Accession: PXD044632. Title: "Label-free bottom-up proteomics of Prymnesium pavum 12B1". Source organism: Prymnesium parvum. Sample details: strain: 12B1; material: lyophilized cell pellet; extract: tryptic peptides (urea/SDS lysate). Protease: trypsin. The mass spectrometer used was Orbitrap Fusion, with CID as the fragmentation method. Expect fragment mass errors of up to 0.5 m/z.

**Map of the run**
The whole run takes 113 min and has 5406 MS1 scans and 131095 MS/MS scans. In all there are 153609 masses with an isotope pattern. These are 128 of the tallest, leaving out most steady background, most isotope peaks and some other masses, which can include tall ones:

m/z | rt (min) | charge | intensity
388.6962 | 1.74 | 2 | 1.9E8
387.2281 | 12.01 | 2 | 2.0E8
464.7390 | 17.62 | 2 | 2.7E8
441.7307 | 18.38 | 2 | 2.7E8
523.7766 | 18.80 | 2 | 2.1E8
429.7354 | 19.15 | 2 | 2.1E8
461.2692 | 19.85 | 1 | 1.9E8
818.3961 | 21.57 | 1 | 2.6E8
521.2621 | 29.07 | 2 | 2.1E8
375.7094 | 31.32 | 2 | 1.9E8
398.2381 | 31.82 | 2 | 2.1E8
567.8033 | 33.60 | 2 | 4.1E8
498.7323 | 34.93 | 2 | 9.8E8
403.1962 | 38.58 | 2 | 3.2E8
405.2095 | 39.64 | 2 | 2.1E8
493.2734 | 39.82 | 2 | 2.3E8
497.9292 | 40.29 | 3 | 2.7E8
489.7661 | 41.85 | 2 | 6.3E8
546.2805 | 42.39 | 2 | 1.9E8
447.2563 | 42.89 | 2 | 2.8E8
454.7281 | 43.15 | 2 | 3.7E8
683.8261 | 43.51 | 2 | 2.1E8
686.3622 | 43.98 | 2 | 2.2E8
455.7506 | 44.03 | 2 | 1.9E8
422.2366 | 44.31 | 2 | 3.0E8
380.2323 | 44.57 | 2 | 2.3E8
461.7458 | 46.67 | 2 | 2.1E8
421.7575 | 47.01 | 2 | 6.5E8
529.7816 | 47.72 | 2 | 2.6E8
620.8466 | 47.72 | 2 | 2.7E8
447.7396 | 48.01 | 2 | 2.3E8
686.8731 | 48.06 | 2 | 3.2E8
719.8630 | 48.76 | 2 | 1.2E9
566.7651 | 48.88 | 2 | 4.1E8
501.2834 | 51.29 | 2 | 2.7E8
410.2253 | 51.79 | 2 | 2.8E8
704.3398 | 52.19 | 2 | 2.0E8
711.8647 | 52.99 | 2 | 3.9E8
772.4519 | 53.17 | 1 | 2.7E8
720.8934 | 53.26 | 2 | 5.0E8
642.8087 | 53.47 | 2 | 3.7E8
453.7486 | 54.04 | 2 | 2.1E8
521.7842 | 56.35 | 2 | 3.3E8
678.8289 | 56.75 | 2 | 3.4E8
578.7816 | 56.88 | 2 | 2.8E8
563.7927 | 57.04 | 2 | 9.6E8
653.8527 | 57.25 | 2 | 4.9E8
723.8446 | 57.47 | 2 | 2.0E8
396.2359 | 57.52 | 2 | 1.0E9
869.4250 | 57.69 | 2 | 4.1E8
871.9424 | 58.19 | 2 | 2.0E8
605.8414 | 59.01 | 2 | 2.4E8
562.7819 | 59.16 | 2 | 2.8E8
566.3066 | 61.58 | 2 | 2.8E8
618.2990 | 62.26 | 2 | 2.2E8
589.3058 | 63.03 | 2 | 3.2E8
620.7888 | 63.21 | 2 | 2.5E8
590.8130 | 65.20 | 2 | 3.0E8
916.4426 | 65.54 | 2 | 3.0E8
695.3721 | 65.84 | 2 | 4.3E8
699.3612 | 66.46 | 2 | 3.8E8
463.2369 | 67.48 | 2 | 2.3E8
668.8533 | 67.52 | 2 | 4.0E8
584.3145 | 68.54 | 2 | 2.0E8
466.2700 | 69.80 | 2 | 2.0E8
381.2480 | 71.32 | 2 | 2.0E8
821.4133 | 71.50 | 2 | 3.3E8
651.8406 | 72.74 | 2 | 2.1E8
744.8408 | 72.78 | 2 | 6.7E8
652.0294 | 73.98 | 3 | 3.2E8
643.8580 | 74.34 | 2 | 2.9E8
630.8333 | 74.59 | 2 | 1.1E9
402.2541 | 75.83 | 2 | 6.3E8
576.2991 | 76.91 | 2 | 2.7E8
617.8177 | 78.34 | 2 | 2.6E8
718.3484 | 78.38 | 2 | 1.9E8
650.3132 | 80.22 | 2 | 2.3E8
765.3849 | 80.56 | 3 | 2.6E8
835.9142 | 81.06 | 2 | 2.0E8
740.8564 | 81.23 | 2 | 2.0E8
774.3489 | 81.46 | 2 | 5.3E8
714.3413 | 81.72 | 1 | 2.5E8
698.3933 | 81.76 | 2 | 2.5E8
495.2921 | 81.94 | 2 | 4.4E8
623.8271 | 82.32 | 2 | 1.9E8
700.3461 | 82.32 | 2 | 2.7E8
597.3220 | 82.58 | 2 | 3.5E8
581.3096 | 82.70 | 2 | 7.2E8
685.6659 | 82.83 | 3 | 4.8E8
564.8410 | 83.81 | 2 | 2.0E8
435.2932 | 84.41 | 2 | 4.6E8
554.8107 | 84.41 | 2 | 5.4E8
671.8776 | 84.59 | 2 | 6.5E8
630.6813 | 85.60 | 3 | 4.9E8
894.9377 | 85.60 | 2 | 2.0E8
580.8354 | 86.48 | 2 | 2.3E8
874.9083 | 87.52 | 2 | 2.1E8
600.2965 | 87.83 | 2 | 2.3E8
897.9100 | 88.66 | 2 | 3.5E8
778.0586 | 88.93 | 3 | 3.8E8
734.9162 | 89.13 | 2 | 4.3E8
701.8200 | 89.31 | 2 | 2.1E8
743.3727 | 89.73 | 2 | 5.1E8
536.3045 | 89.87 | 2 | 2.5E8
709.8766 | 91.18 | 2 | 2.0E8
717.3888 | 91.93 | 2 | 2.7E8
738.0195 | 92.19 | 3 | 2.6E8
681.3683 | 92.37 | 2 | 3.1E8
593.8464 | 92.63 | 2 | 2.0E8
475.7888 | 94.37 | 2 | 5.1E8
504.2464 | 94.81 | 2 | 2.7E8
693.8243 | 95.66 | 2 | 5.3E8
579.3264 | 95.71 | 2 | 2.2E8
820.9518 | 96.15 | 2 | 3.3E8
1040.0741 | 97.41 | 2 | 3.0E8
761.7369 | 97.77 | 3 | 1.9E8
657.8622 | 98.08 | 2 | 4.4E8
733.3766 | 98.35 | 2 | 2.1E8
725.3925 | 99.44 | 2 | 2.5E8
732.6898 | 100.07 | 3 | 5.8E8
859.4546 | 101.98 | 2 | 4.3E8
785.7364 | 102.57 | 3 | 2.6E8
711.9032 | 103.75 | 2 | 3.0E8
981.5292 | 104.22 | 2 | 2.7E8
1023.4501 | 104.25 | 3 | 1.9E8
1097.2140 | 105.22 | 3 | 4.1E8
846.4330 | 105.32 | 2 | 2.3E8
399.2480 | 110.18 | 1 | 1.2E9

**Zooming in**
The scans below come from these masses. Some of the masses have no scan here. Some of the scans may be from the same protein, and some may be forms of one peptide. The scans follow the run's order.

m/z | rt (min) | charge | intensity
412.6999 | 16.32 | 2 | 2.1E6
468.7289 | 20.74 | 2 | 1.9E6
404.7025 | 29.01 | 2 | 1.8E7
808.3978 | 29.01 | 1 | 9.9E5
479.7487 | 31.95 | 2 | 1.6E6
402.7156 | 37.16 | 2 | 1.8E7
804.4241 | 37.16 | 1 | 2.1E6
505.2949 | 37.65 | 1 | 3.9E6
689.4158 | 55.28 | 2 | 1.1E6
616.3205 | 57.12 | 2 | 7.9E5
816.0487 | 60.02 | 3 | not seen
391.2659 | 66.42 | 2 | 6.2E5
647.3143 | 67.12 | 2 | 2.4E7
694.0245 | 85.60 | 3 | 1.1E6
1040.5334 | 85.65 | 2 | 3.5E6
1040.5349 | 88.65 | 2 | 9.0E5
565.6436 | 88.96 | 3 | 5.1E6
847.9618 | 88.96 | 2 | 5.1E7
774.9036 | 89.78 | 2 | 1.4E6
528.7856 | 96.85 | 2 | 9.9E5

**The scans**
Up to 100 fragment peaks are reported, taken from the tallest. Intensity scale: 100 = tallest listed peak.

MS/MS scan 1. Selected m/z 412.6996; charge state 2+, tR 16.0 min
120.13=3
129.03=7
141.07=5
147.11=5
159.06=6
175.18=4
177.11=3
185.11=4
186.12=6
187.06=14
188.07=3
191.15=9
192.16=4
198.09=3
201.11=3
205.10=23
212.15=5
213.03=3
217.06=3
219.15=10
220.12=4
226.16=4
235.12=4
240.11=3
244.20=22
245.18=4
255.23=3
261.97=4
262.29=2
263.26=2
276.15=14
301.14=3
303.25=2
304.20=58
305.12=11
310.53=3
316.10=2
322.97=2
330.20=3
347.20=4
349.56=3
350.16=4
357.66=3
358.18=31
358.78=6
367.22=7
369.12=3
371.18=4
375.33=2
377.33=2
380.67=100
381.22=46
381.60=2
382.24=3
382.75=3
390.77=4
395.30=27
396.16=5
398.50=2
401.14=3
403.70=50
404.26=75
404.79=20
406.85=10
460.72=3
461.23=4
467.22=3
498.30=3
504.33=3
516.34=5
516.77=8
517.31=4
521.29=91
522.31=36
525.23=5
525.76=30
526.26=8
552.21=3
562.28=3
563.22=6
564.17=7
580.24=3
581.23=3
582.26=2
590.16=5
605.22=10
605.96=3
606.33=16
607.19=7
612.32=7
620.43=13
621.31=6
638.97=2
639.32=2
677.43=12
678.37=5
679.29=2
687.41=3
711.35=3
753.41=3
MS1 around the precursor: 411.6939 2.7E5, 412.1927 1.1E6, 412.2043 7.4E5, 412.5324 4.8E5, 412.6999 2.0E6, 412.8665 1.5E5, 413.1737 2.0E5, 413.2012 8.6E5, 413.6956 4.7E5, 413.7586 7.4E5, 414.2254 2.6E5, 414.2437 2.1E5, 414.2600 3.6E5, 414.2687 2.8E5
Suggested sequence: M(ox)GVYNPK
Probability: 0.99
Protein: Malate dehydrogenase (AB1Y20_004285, A0AB34IXR5)
Matched peaks: 120.13 = a1; 147.11 = y1; 177.11 = a2; 187.06 = b2-H2O; 205.10 = b2; 226.16 = y2-H2O; 244.20 = y2; 276.15 = a3; 304.20 = b3; 358.18 = y3; 403.70 = precursor-H2O^2; 467.22 = b4; 521.29 = y4; 522.31 = y4 M+1; 563.22 = b5-H2O; 620.43 = y5; 621.31 = y5 M+1; 677.43 = y6

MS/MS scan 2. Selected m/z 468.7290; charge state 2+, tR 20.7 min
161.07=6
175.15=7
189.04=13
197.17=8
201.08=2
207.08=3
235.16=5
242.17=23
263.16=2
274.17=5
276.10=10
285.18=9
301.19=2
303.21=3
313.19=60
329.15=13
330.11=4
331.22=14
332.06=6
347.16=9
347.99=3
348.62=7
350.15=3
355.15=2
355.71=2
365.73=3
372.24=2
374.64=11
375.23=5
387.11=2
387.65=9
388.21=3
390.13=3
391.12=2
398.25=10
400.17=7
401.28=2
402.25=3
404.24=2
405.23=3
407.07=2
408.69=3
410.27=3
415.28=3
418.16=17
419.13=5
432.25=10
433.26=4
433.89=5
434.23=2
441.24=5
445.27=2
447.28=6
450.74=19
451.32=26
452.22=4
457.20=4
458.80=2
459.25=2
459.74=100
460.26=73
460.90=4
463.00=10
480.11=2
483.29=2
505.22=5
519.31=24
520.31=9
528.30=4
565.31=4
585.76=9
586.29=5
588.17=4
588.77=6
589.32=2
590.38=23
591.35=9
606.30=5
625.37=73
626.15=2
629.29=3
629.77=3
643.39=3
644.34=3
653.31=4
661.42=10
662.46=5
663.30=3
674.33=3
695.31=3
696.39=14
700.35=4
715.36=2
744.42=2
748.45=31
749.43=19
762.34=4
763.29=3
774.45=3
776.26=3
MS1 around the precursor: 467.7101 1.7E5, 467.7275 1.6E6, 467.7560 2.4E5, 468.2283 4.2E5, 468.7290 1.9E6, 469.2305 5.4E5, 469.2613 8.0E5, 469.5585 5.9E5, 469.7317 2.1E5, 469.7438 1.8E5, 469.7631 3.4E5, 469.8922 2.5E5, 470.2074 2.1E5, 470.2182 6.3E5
Suggested sequence: GMSAASTGVR
Probability: 0.99
Protein: Rho-GAP domain-containing protein (AB1Y20_021421, A0AB34JM14)
Matched peaks: 161.07 = a2; 175.15 = y1; 189.04 = b2; 274.17 = y2; 276.10 = b3; 313.19 = y3-H2O; 329.15 = b4-H2O; 331.22 = y3; 347.16 = b4; 374.64 = y8^2; 400.17 = b5-H2O; 401.28 = b5-H2O M+1; 415.28 = y4-NH3; 418.16 = b5; 419.13 = b5 M+1; 432.25 = y4; 433.26 = y4 M+1; 459.74 = precursor-H2O^2; 505.22 = b6; 519.31 = y5; 520.31 = y5 M+1; 590.38 = y6; 591.35 = y6 M+1; 606.30 = b7; 643.39 = y7-H2O; 644.34 = y7-NH3; 661.42 = y7; 662.46 = y7 M+1; 744.42 = b9-H2O; 748.45 = y8; 749.43 = y8 M+1; 762.34 = b9

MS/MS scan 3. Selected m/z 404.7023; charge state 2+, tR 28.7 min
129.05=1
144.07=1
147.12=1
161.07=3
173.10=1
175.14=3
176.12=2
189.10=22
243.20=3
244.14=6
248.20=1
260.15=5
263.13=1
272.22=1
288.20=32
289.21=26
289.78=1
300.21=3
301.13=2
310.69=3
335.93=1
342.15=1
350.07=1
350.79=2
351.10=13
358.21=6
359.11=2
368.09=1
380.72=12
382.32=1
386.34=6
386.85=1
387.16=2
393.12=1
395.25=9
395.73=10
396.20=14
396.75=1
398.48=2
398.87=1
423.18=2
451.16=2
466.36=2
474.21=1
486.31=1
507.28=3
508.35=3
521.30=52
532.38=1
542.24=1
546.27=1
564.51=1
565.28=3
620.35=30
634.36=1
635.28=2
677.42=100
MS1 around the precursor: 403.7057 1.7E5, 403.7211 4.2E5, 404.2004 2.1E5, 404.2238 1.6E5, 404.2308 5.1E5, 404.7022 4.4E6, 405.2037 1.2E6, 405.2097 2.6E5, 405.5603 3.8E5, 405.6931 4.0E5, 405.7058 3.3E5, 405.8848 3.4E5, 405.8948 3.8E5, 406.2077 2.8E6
Against scan 1, this peptide measures about 15.99 Da lighter. The peaks in common include that scan's y2, y3, y4, y5 and y6. Moved by the same mass: that scan's b2 to 189.10, b3 to 288.20.
Suggested sequence: MGVYNPK
Probability: 0.99
Protein: Malate dehydrogenase (AB1Y20_004285, A0AB34IXR5)
Matched peaks: 161.07 = a2; 189.10 = b2; 244.14 = y2; 260.15 = a3; 288.20 = b3; 310.69 = y5^2; 358.21 = y3; 359.11 = y3 M+1; 395.73 = precursor-H2O^2; 521.30 = y4; 565.28 = b5; 620.35 = y5; 677.42 = y6

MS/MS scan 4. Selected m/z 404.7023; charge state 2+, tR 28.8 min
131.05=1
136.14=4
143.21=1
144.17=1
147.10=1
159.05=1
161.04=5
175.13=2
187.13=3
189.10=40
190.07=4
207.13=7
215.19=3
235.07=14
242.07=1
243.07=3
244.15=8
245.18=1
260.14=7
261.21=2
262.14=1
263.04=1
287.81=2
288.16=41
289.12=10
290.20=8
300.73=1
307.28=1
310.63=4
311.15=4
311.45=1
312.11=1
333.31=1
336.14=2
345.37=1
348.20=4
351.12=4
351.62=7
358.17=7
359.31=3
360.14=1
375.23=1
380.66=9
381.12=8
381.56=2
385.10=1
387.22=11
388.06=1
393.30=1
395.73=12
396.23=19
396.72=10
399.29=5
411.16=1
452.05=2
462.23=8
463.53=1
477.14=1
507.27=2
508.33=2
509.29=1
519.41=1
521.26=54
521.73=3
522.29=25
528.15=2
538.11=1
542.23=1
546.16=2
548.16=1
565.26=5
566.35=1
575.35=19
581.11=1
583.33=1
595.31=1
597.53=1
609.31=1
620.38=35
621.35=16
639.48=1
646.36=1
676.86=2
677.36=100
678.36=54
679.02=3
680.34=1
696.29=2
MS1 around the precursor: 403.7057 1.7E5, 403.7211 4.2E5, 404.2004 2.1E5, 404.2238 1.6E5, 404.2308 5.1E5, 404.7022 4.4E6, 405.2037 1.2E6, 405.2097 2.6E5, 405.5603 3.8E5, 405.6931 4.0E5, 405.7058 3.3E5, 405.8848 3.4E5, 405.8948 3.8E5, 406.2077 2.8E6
The same precursor as scan 3 and at about the same time. The peaks in common include that scan's b2, b3, b5, y2, y3, y4, y5 and y6.
Suggested sequence: MGVYNPK
Probability: 0.99
Protein: Malate dehydrogenase (AB1Y20_004285, A0AB34IXR5)
Matched peaks: 136.14 = Y immonium; 161.04 = a2; 189.10 = b2; 244.15 = y2; 260.14 = a3; 288.16 = b3; 358.17 = y3; 395.73 = precursor-H2O^2; 521.26 = y4; 565.26 = b5; 566.35 = b5 M+1; 620.38 = y5; 621.35 = y5 M+1; 677.36 = y6; 678.36 = y6 M+1

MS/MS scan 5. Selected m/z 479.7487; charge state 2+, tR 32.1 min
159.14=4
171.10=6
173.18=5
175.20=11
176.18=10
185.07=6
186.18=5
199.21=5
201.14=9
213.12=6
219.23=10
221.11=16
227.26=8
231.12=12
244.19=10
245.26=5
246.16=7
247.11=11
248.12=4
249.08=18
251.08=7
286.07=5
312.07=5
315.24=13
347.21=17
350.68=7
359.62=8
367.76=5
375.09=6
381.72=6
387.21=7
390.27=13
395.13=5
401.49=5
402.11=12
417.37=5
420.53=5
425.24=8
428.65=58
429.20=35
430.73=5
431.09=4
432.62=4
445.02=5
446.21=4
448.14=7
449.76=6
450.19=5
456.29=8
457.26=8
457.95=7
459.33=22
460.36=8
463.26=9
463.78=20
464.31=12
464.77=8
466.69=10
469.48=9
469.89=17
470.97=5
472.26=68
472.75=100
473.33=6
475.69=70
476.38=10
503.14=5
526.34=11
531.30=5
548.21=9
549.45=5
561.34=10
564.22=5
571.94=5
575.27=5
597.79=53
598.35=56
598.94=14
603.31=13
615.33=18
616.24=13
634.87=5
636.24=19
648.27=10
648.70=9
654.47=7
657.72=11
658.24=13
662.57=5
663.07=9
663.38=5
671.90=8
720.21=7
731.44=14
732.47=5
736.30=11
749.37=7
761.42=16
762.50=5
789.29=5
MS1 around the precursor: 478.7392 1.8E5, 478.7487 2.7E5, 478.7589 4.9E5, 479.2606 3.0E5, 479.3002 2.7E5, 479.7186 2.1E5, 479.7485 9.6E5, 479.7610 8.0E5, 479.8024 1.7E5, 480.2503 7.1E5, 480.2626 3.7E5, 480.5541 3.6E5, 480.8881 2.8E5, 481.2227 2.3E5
Suggested sequence: no confident match

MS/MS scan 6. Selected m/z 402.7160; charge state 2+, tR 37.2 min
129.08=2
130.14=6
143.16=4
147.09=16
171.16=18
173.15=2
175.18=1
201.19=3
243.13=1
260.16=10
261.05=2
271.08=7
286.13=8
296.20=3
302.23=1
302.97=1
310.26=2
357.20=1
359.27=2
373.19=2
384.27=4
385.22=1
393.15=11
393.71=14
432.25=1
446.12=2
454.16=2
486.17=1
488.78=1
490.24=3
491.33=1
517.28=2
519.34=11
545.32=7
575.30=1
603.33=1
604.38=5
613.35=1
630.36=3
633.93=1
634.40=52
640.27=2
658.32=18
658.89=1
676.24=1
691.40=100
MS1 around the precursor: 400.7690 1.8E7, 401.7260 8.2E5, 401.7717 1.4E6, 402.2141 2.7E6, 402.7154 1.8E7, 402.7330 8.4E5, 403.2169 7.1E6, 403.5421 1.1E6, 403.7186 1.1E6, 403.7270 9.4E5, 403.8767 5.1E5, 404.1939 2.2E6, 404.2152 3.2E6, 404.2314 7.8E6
Suggested sequence: LGDC(cam)VLK
Probability: 0.99
Protein: Uncharacterized protein (AB1Y20_015322, A0AB34K049)
Matched peaks: 129.08 = y1-H2O; 130.14 = y1-NH3; 143.16 = a2; 147.09 = y1; 171.16 = b2; 260.16 = y2; 286.13 = b3; 359.27 = y3; 393.71 = precursor-H2O^2; 517.28 = a5; 519.34 = y4; 545.32 = b5; 630.36 = a6; 634.40 = y5; 640.27 = b6-H2O; 658.32 = b6; 691.40 = y6

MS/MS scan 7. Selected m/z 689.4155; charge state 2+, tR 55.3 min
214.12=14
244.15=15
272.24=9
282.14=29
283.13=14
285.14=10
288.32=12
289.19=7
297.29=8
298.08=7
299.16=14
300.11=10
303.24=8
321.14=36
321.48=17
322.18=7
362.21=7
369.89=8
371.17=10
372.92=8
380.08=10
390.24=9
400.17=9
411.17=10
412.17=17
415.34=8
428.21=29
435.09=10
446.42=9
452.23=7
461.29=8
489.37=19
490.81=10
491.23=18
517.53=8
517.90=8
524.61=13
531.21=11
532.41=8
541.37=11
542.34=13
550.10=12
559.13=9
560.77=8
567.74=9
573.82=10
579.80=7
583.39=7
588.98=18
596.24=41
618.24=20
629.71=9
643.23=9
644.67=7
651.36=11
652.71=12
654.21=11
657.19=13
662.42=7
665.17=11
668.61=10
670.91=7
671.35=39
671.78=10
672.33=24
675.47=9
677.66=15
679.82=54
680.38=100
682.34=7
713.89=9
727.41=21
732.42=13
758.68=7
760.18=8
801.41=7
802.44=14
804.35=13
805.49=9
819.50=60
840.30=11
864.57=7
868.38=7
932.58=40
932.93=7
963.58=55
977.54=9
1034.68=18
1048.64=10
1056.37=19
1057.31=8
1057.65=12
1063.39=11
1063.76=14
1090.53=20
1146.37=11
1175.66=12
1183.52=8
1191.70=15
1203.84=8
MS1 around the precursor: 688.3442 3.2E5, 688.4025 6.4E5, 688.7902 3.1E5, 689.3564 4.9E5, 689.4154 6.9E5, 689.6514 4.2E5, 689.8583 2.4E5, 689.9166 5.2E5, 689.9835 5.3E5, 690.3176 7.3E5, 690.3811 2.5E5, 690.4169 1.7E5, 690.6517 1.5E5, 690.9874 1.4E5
Suggested sequence: not identified

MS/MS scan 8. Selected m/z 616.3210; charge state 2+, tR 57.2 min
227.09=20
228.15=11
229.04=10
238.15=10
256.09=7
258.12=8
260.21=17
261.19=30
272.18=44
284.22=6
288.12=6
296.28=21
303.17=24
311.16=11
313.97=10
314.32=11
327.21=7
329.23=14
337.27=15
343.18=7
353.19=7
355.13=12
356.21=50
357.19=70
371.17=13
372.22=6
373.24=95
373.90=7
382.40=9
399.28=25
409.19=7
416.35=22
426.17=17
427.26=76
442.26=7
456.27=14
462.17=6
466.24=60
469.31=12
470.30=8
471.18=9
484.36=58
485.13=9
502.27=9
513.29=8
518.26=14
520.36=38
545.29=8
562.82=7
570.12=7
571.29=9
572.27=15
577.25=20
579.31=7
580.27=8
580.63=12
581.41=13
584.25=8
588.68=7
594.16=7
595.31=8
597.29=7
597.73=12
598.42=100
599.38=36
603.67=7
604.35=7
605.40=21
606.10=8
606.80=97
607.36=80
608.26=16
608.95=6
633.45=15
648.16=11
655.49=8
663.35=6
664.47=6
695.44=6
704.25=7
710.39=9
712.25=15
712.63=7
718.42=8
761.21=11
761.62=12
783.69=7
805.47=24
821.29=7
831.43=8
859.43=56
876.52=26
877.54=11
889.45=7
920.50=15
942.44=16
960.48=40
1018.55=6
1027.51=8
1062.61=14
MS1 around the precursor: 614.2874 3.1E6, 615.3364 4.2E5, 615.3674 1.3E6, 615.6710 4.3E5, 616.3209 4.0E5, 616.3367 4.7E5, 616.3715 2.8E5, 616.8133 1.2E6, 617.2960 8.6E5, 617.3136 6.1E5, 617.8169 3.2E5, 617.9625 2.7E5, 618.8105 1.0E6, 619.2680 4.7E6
Suggested sequence: AAAEQQLFTPR
Probability: 0.99
Protein: Myosin motor domain-containing protein (AB1Y20_003408, A0AB34JDH3)
Matched peaks: 272.18 = y2; 343.18 = b4; 356.21 = y3-NH3; 373.24 = y3; 471.18 = b5; 502.27 = y4-H2O; 520.36 = y4; 545.29 = y9^2; 607.36 = precursor-H2O^2; 633.45 = y5; 695.44 = b7-NH3; 831.43 = a8; 859.43 = b8; 889.45 = y7; 942.44 = b9-H2O; 960.48 = b9; 1018.55 = y8

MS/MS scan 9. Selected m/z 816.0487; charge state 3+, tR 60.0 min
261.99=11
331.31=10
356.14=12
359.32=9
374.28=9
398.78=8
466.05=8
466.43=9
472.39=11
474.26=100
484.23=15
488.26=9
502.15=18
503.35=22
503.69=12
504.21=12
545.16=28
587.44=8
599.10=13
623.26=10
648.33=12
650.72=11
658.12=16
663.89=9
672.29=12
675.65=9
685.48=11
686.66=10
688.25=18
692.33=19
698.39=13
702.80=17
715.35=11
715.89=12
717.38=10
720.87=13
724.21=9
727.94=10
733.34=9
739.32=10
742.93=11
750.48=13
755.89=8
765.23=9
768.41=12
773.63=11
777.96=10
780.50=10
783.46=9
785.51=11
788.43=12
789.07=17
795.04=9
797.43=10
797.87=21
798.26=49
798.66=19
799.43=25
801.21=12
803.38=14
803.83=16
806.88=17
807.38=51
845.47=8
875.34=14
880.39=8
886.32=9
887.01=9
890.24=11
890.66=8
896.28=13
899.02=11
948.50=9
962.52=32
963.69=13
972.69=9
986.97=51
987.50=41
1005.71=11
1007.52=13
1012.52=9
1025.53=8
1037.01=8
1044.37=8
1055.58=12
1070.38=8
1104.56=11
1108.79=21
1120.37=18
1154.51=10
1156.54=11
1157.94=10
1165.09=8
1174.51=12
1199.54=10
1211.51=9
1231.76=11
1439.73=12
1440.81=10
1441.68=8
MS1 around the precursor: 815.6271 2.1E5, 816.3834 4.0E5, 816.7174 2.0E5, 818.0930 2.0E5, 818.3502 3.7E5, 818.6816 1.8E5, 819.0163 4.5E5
Suggested sequence: ASSQGAPSVTAGAAGLGTSSDQAPDSR
Probability: 0.99
Protein: Uncharacterized protein (AB1Y20_017990, A0AB34JQP4)
Matched peaks: 261.99 = y2; 356.14 = b4-H2O; 474.26 = y4; 484.23 = b6-H2O; 502.15 = b6; 545.16 = y5; 599.10 = b7; 663.89 = b16^2; 692.33 = b17^2; 742.93 = b18^2; 788.43 = y7; 875.34 = y8; 886.32 = b10; 962.52 = y9; 963.69 = y9 M+1; 986.97 = b23^2; 1037.01 = y23^2; 1120.37 = y11; 1156.54 = b14

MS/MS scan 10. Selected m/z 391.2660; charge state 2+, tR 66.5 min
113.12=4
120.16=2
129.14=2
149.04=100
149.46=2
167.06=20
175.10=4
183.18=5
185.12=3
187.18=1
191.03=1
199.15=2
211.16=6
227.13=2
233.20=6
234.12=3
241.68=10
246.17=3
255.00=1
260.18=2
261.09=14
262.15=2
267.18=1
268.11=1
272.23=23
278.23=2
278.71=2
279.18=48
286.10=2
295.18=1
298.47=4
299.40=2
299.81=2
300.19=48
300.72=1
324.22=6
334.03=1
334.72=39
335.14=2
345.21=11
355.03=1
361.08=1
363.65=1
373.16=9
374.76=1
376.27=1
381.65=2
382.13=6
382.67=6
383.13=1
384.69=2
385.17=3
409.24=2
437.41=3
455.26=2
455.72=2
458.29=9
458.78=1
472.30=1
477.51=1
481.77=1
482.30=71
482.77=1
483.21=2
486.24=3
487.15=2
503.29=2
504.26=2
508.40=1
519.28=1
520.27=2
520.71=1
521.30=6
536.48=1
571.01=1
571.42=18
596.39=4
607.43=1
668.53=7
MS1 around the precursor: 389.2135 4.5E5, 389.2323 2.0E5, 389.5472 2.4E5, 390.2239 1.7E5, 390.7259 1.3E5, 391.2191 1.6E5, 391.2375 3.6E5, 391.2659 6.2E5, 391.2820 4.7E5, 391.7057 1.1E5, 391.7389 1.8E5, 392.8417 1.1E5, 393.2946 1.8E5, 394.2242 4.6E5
Suggested sequence: LPLLVAR
Probability: 0.65
Competing matches: IPLIIGR, 0.20
More than one peptide fits the precursor and some of the fragments.
Protein: J domain-containing protein (AB1Y20_002538, A0AB34J9B0), if the peptide is right
Matched peaks, assuming the first: 175.10 = y1; 183.18 = a2; 211.16 = b2; 246.17 = y2; 324.22 = b3; 334.72 = y6^2; 345.21 = y3; 437.41 = b4; 458.29 = y4; 571.42 = y5; 668.53 = y6

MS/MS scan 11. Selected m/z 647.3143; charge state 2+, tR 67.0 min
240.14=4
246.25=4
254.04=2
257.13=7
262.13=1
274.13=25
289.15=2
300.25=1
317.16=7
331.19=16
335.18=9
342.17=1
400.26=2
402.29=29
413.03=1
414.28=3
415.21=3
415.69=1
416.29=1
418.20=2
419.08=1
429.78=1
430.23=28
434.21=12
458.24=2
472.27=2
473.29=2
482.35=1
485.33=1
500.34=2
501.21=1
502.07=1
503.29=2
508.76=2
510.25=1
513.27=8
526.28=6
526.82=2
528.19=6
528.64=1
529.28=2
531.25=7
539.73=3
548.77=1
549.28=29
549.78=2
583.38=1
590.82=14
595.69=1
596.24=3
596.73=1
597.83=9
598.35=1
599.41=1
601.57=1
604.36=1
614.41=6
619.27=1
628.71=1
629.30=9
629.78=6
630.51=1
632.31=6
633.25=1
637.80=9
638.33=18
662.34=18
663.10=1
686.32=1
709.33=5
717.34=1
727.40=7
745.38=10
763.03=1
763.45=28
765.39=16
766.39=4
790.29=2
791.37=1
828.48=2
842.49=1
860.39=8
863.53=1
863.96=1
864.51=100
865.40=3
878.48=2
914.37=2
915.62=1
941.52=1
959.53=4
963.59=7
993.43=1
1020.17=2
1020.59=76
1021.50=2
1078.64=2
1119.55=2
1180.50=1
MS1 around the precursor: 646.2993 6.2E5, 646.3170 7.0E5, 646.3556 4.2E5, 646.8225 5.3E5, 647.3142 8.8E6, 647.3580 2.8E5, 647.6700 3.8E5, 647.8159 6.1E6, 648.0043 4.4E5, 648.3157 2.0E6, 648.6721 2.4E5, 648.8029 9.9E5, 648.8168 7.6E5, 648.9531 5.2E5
Suggested sequence: LC(cam)GVTTLDVC(cam)R
Probability: 0.99
Protein: Malate dehydrogenase (AB1Y20_004285, A0AB34IXR5)
Matched peaks: 246.25 = a2; 257.13 = b2-NH3; 274.13 = b2; 317.16 = y2-H2O; 331.19 = b3; 335.18 = y2; 402.29 = a4; 430.23 = b4; 434.21 = y3; 503.29 = a5; 513.27 = b5-H2O; 549.28 = y4; 590.82 = y10^2; 614.41 = b6-H2O; 632.31 = b6; 633.25 = b6 M+1; 638.33 = precursor-H2O^2; 662.34 = y5; 727.40 = b7-H2O; 745.38 = b7; 763.45 = y6; 860.39 = b8; 864.51 = y7; 865.40 = y7 M+1; 959.53 = b9; 963.59 = y8; 1020.59 = y9; 1021.50 = y9 M+1

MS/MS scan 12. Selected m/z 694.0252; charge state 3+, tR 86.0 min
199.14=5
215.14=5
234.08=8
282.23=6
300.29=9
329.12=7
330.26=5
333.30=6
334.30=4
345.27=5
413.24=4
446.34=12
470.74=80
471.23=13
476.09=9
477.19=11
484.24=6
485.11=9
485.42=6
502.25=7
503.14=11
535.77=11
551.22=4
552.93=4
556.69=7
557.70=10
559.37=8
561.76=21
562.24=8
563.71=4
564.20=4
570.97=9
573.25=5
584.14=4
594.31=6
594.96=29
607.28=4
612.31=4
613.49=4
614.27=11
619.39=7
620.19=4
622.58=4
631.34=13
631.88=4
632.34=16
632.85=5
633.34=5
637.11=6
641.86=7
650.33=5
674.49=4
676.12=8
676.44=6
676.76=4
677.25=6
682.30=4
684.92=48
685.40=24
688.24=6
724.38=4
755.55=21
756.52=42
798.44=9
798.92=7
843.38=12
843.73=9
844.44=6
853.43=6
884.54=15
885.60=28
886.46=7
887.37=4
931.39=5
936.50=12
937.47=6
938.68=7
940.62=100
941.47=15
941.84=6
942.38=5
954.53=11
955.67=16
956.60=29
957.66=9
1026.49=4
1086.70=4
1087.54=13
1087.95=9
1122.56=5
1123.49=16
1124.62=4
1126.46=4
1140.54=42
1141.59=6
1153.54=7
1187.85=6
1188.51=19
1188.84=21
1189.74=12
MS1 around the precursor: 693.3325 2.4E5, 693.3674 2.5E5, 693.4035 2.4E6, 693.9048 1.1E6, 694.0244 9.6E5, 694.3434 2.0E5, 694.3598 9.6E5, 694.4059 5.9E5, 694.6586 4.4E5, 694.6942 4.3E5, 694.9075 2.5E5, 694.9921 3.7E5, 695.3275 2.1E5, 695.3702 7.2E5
Suggested sequence: VTGNLPAAETWPPSENVGLK
Probability: 0.90
Protein: Malate dehydrogenase (AB1Y20_004285, A0AB34IXR5)
Matched peaks: 470.74 = y9^2; 485.11 = b5; 561.76 = b11-H2O^2; 570.97 = b11^2; 614.27 = y11^2; 724.38 = b8; 798.44 = y15^2; 843.38 = y8; 853.43 = b9; 936.50 = b10-H2O; 940.62 = y9 or y18^2; 954.53 = b10; 1126.46 = y10; 1140.54 = b11; 1141.59 = b11 M+1

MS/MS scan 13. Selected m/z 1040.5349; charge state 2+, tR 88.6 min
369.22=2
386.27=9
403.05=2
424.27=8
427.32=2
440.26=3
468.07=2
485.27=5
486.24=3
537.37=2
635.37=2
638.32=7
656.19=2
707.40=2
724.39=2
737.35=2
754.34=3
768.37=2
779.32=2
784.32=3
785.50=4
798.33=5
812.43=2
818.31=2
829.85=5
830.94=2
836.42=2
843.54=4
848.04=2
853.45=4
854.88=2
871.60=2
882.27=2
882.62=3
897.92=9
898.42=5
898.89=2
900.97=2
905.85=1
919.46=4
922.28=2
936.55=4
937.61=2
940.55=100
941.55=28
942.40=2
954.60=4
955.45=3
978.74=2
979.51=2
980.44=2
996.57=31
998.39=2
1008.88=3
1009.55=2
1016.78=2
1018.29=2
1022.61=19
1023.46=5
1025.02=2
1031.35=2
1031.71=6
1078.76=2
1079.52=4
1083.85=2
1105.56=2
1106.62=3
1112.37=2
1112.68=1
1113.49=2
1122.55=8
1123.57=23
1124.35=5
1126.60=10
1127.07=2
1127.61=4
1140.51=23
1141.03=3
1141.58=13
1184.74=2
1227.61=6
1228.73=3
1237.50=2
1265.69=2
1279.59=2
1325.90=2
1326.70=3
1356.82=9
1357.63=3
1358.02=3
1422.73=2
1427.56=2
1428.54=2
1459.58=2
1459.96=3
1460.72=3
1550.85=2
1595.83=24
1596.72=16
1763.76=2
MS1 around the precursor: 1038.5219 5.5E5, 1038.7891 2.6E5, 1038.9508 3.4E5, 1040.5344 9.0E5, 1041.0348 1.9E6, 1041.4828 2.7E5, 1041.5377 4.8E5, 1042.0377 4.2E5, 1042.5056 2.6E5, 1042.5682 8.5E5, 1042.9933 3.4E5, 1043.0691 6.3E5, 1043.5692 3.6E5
Same neutral mass as scan 12, at another charge, but 3 min later. The peaks in common include that scan's b5, b8, b9, b10, b11, y8 and y10.
Suggested sequence: VTGNLPAAETWPPSENVGLK
Probability: 0.99
Protein: Malate dehydrogenase (AB1Y20_004285, A0AB34IXR5)
Matched peaks: 485.27 = b5; 635.37 = b7-H2O; 707.40 = b8-NH3; 724.39 = b8; 836.42 = b9-NH3; 843.54 = y8; 853.45 = b9; 936.55 = b10-H2O; 937.61 = b10-H2O M+1; 940.55 = y9; 941.55 = y9 M+1; 954.60 = b10; 955.45 = b10 M+1; 1031.71 = precursor-H2O^2; 1122.55 = b11-H2O; 1123.57 = b11-NH3; 1126.60 = y10; 1140.51 = b11; 1227.61 = y11; 1228.73 = y11 M+1; 1356.82 = y12; 1357.63 = y12 M+1; 1595.83 = y15; 1596.72 = y15 M+1; 1763.76 = b17

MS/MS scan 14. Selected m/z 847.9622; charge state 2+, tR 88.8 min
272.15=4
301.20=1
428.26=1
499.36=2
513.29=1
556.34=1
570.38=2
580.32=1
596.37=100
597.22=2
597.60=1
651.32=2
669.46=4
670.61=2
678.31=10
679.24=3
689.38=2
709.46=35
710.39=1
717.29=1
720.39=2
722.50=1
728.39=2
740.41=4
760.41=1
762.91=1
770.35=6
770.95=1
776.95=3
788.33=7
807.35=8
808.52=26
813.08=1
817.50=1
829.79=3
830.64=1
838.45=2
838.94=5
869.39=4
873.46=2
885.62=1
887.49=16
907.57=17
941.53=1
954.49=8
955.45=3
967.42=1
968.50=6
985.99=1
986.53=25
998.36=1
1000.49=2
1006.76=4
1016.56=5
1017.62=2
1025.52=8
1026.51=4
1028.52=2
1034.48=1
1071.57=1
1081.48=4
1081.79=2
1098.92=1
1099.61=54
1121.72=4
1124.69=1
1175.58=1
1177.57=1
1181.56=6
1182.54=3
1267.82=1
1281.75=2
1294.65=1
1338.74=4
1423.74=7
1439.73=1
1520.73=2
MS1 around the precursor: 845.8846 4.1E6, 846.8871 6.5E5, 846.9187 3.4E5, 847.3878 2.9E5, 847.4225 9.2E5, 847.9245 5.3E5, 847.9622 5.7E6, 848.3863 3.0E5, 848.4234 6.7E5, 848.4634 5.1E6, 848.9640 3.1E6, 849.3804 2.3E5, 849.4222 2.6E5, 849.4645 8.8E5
Suggested sequence: AALTGC(cam)DVVVIPAGVPR
Probability: 0.99
Protein: Malate dehydrogenase (AB1Y20_004285, A0AB34IXR5)
Matched peaks: 272.15 = y2; 596.37 = y6; 597.22 = y6 M+1; 709.46 = y7; 710.39 = y7 M+1; 770.35 = b8-H2O; 776.95 = y15^2; 788.33 = b8; 808.52 = y8; 838.94 = precursor-H2O^2; 869.39 = b9-H2O; 887.49 = b9; 907.57 = y9; 968.50 = b10-H2O; 986.53 = b10; 1006.76 = y10; 1081.48 = b11-H2O; 1099.61 = b11; 1121.72 = y11; 1338.74 = y13; 1423.74 = b15

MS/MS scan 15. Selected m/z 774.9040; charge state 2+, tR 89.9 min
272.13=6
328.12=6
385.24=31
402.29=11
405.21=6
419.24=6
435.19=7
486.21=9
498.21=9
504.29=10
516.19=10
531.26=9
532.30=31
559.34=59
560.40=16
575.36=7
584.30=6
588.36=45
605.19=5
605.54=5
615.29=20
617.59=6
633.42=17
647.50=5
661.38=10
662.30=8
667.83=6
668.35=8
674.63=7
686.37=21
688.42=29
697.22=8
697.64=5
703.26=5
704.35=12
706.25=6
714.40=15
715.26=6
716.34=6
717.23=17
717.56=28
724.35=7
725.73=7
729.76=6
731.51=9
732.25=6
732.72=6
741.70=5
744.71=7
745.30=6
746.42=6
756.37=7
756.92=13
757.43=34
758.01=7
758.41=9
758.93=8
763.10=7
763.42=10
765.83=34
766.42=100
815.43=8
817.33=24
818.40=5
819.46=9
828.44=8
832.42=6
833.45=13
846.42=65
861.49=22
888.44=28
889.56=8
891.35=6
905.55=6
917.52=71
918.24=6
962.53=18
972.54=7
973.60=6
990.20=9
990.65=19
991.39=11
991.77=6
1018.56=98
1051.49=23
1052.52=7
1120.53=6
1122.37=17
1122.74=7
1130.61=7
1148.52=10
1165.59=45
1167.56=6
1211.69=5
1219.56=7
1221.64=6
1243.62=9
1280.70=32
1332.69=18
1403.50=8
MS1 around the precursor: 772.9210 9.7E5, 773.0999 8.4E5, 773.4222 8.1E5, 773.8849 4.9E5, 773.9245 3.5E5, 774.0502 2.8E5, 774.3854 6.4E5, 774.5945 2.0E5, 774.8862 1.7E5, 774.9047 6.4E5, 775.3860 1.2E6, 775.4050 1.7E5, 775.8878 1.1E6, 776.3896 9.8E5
Suggested sequence: TLLVAYAEEPGVMR
Probability: 0.99
Protein: Choline transporter-like protein (AB1Y20_007619, A0AB34IVX0)
Matched peaks: 328.12 = b3; 405.21 = y3; 498.21 = b5; 559.34 = y5; 560.40 = y5 M+1; 633.42 = a6; 661.38 = b6; 667.83 = y12^2; 688.42 = y6; 714.40 = b7-H2O; 715.26 = b7-H2O M+1; 724.35 = y13^2; 765.83 = precursor-H2O^2; 817.33 = y7; 818.40 = y7 M+1; 833.45 = a8; 861.49 = b8; 888.44 = y8; 889.56 = y8 M+1; 962.53 = a9; 972.54 = b9-H2O; 990.65 = b9; 1051.49 = y9; 1052.52 = y9 M+1; 1221.64 = y11; 1243.62 = b12

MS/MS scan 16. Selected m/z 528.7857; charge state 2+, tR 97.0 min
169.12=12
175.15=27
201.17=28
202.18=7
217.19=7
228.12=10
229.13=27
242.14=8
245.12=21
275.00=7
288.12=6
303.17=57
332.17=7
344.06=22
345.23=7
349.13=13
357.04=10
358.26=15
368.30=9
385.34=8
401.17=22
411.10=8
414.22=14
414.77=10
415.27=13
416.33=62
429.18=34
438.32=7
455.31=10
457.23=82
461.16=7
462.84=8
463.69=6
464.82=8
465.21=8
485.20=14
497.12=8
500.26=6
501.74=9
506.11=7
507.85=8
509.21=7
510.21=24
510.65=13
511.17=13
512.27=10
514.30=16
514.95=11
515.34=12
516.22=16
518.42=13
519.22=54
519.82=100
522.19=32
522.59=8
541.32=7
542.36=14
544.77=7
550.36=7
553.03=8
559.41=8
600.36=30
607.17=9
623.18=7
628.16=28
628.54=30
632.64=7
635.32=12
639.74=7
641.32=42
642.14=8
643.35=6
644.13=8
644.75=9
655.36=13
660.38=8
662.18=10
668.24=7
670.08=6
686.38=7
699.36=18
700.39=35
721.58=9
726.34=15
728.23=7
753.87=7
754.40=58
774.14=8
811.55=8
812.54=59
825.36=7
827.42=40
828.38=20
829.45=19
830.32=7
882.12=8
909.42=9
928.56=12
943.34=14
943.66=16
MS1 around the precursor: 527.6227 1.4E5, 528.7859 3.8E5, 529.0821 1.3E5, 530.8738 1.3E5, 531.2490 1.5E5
Suggested sequence: (ac)-ADDLALLQR
Probability: 0.99
Protein: Myosin motor domain-containing protein (AB1Y20_003408, A0AB34JDH3)
Matched peaks: 175.15 = y1; 201.17 = a2; 229.13 = b2; 303.17 = y2; 344.06 = b3; 414.77 = y7^2; 416.33 = y3; 457.23 = b4; 500.26 = a5; 510.21 = b5-H2O; 519.82 = precursor-H2O^2; 600.36 = y5; 641.32 = b6; 642.14 = b6 M+1; 754.40 = b7; 811.55 = y7-NH3; 943.66 = y8

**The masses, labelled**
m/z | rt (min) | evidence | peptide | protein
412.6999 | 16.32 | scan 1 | M(ox)GVYNPK | Malate dehydrogenase (A0AB34IXR5)
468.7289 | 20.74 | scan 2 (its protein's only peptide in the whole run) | GMSAASTGVR | Rho-GAP domain-containing protein (A0AB34JM14) (rests on one peptide)
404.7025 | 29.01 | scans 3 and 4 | MGVYNPK | Malate dehydrogenase (A0AB34IXR5)
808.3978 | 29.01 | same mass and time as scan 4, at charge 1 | MGVYNPK | Malate dehydrogenase (A0AB34IXR5)
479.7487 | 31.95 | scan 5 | unknown | -
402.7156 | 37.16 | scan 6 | LGDC(cam)VLK | Uncharacterized protein (A0AB34K049)
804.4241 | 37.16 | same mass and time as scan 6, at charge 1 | LGDC(cam)VLK | Uncharacterized protein (A0AB34K049)
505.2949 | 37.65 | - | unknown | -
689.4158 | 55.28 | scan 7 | unknown | -
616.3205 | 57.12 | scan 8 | AAAEQQLFTPR | Myosin motor domain-containing protein (A0AB34JDH3)
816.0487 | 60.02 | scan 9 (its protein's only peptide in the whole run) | ASSQGAPSVTAGAAGLGTSSDQAPDSR | Uncharacterized protein (A0AB34JQP4) (rests on one peptide)
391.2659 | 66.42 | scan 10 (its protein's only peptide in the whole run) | LPLLVAR (uncertain) | J domain-containing protein (A0AB34J9B0), if the peptide is right (rests on one peptide)
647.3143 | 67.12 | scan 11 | LC(cam)GVTTLDVC(cam)R | Malate dehydrogenase (A0AB34IXR5)
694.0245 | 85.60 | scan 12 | VTGNLPAAETWPPSENVGLK | Malate dehydrogenase (A0AB34IXR5)
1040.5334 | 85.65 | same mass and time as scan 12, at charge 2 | VTGNLPAAETWPPSENVGLK | Malate dehydrogenase (A0AB34IXR5)
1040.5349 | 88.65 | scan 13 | VTGNLPAAETWPPSENVGLK | Malate dehydrogenase (A0AB34IXR5)
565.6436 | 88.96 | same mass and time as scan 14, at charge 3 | AALTGC(cam)DVVVIPAGVPR | Malate dehydrogenase (A0AB34IXR5)
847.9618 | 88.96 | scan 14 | AALTGC(cam)DVVVIPAGVPR | Malate dehydrogenase (A0AB34IXR5)
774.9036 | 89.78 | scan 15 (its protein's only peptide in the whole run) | TLLVAYAEEPGVMR | Choline transporter-like protein (A0AB34IVX0) (rests on one peptide)
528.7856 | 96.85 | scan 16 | (ac)-ADDLALLQR | Myosin motor domain-containing protein (A0AB34JDH3)

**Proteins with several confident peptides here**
- Scans 1, 3, 4, 11, 12, 13 and 14: 4 peptides of Malate dehydrogenase (AB1Y20_004285, A0AB34IXR5). These scans cover residues 73-109, 163-169 and 171-181 of its 341 residues.
- Scans 8 and 16: 2 peptides of Myosin motor domain-containing protein (AB1Y20_003408, A0AB34JDH3). These scans cover residues 2-10 and 1027-1037 of its 1392 residues.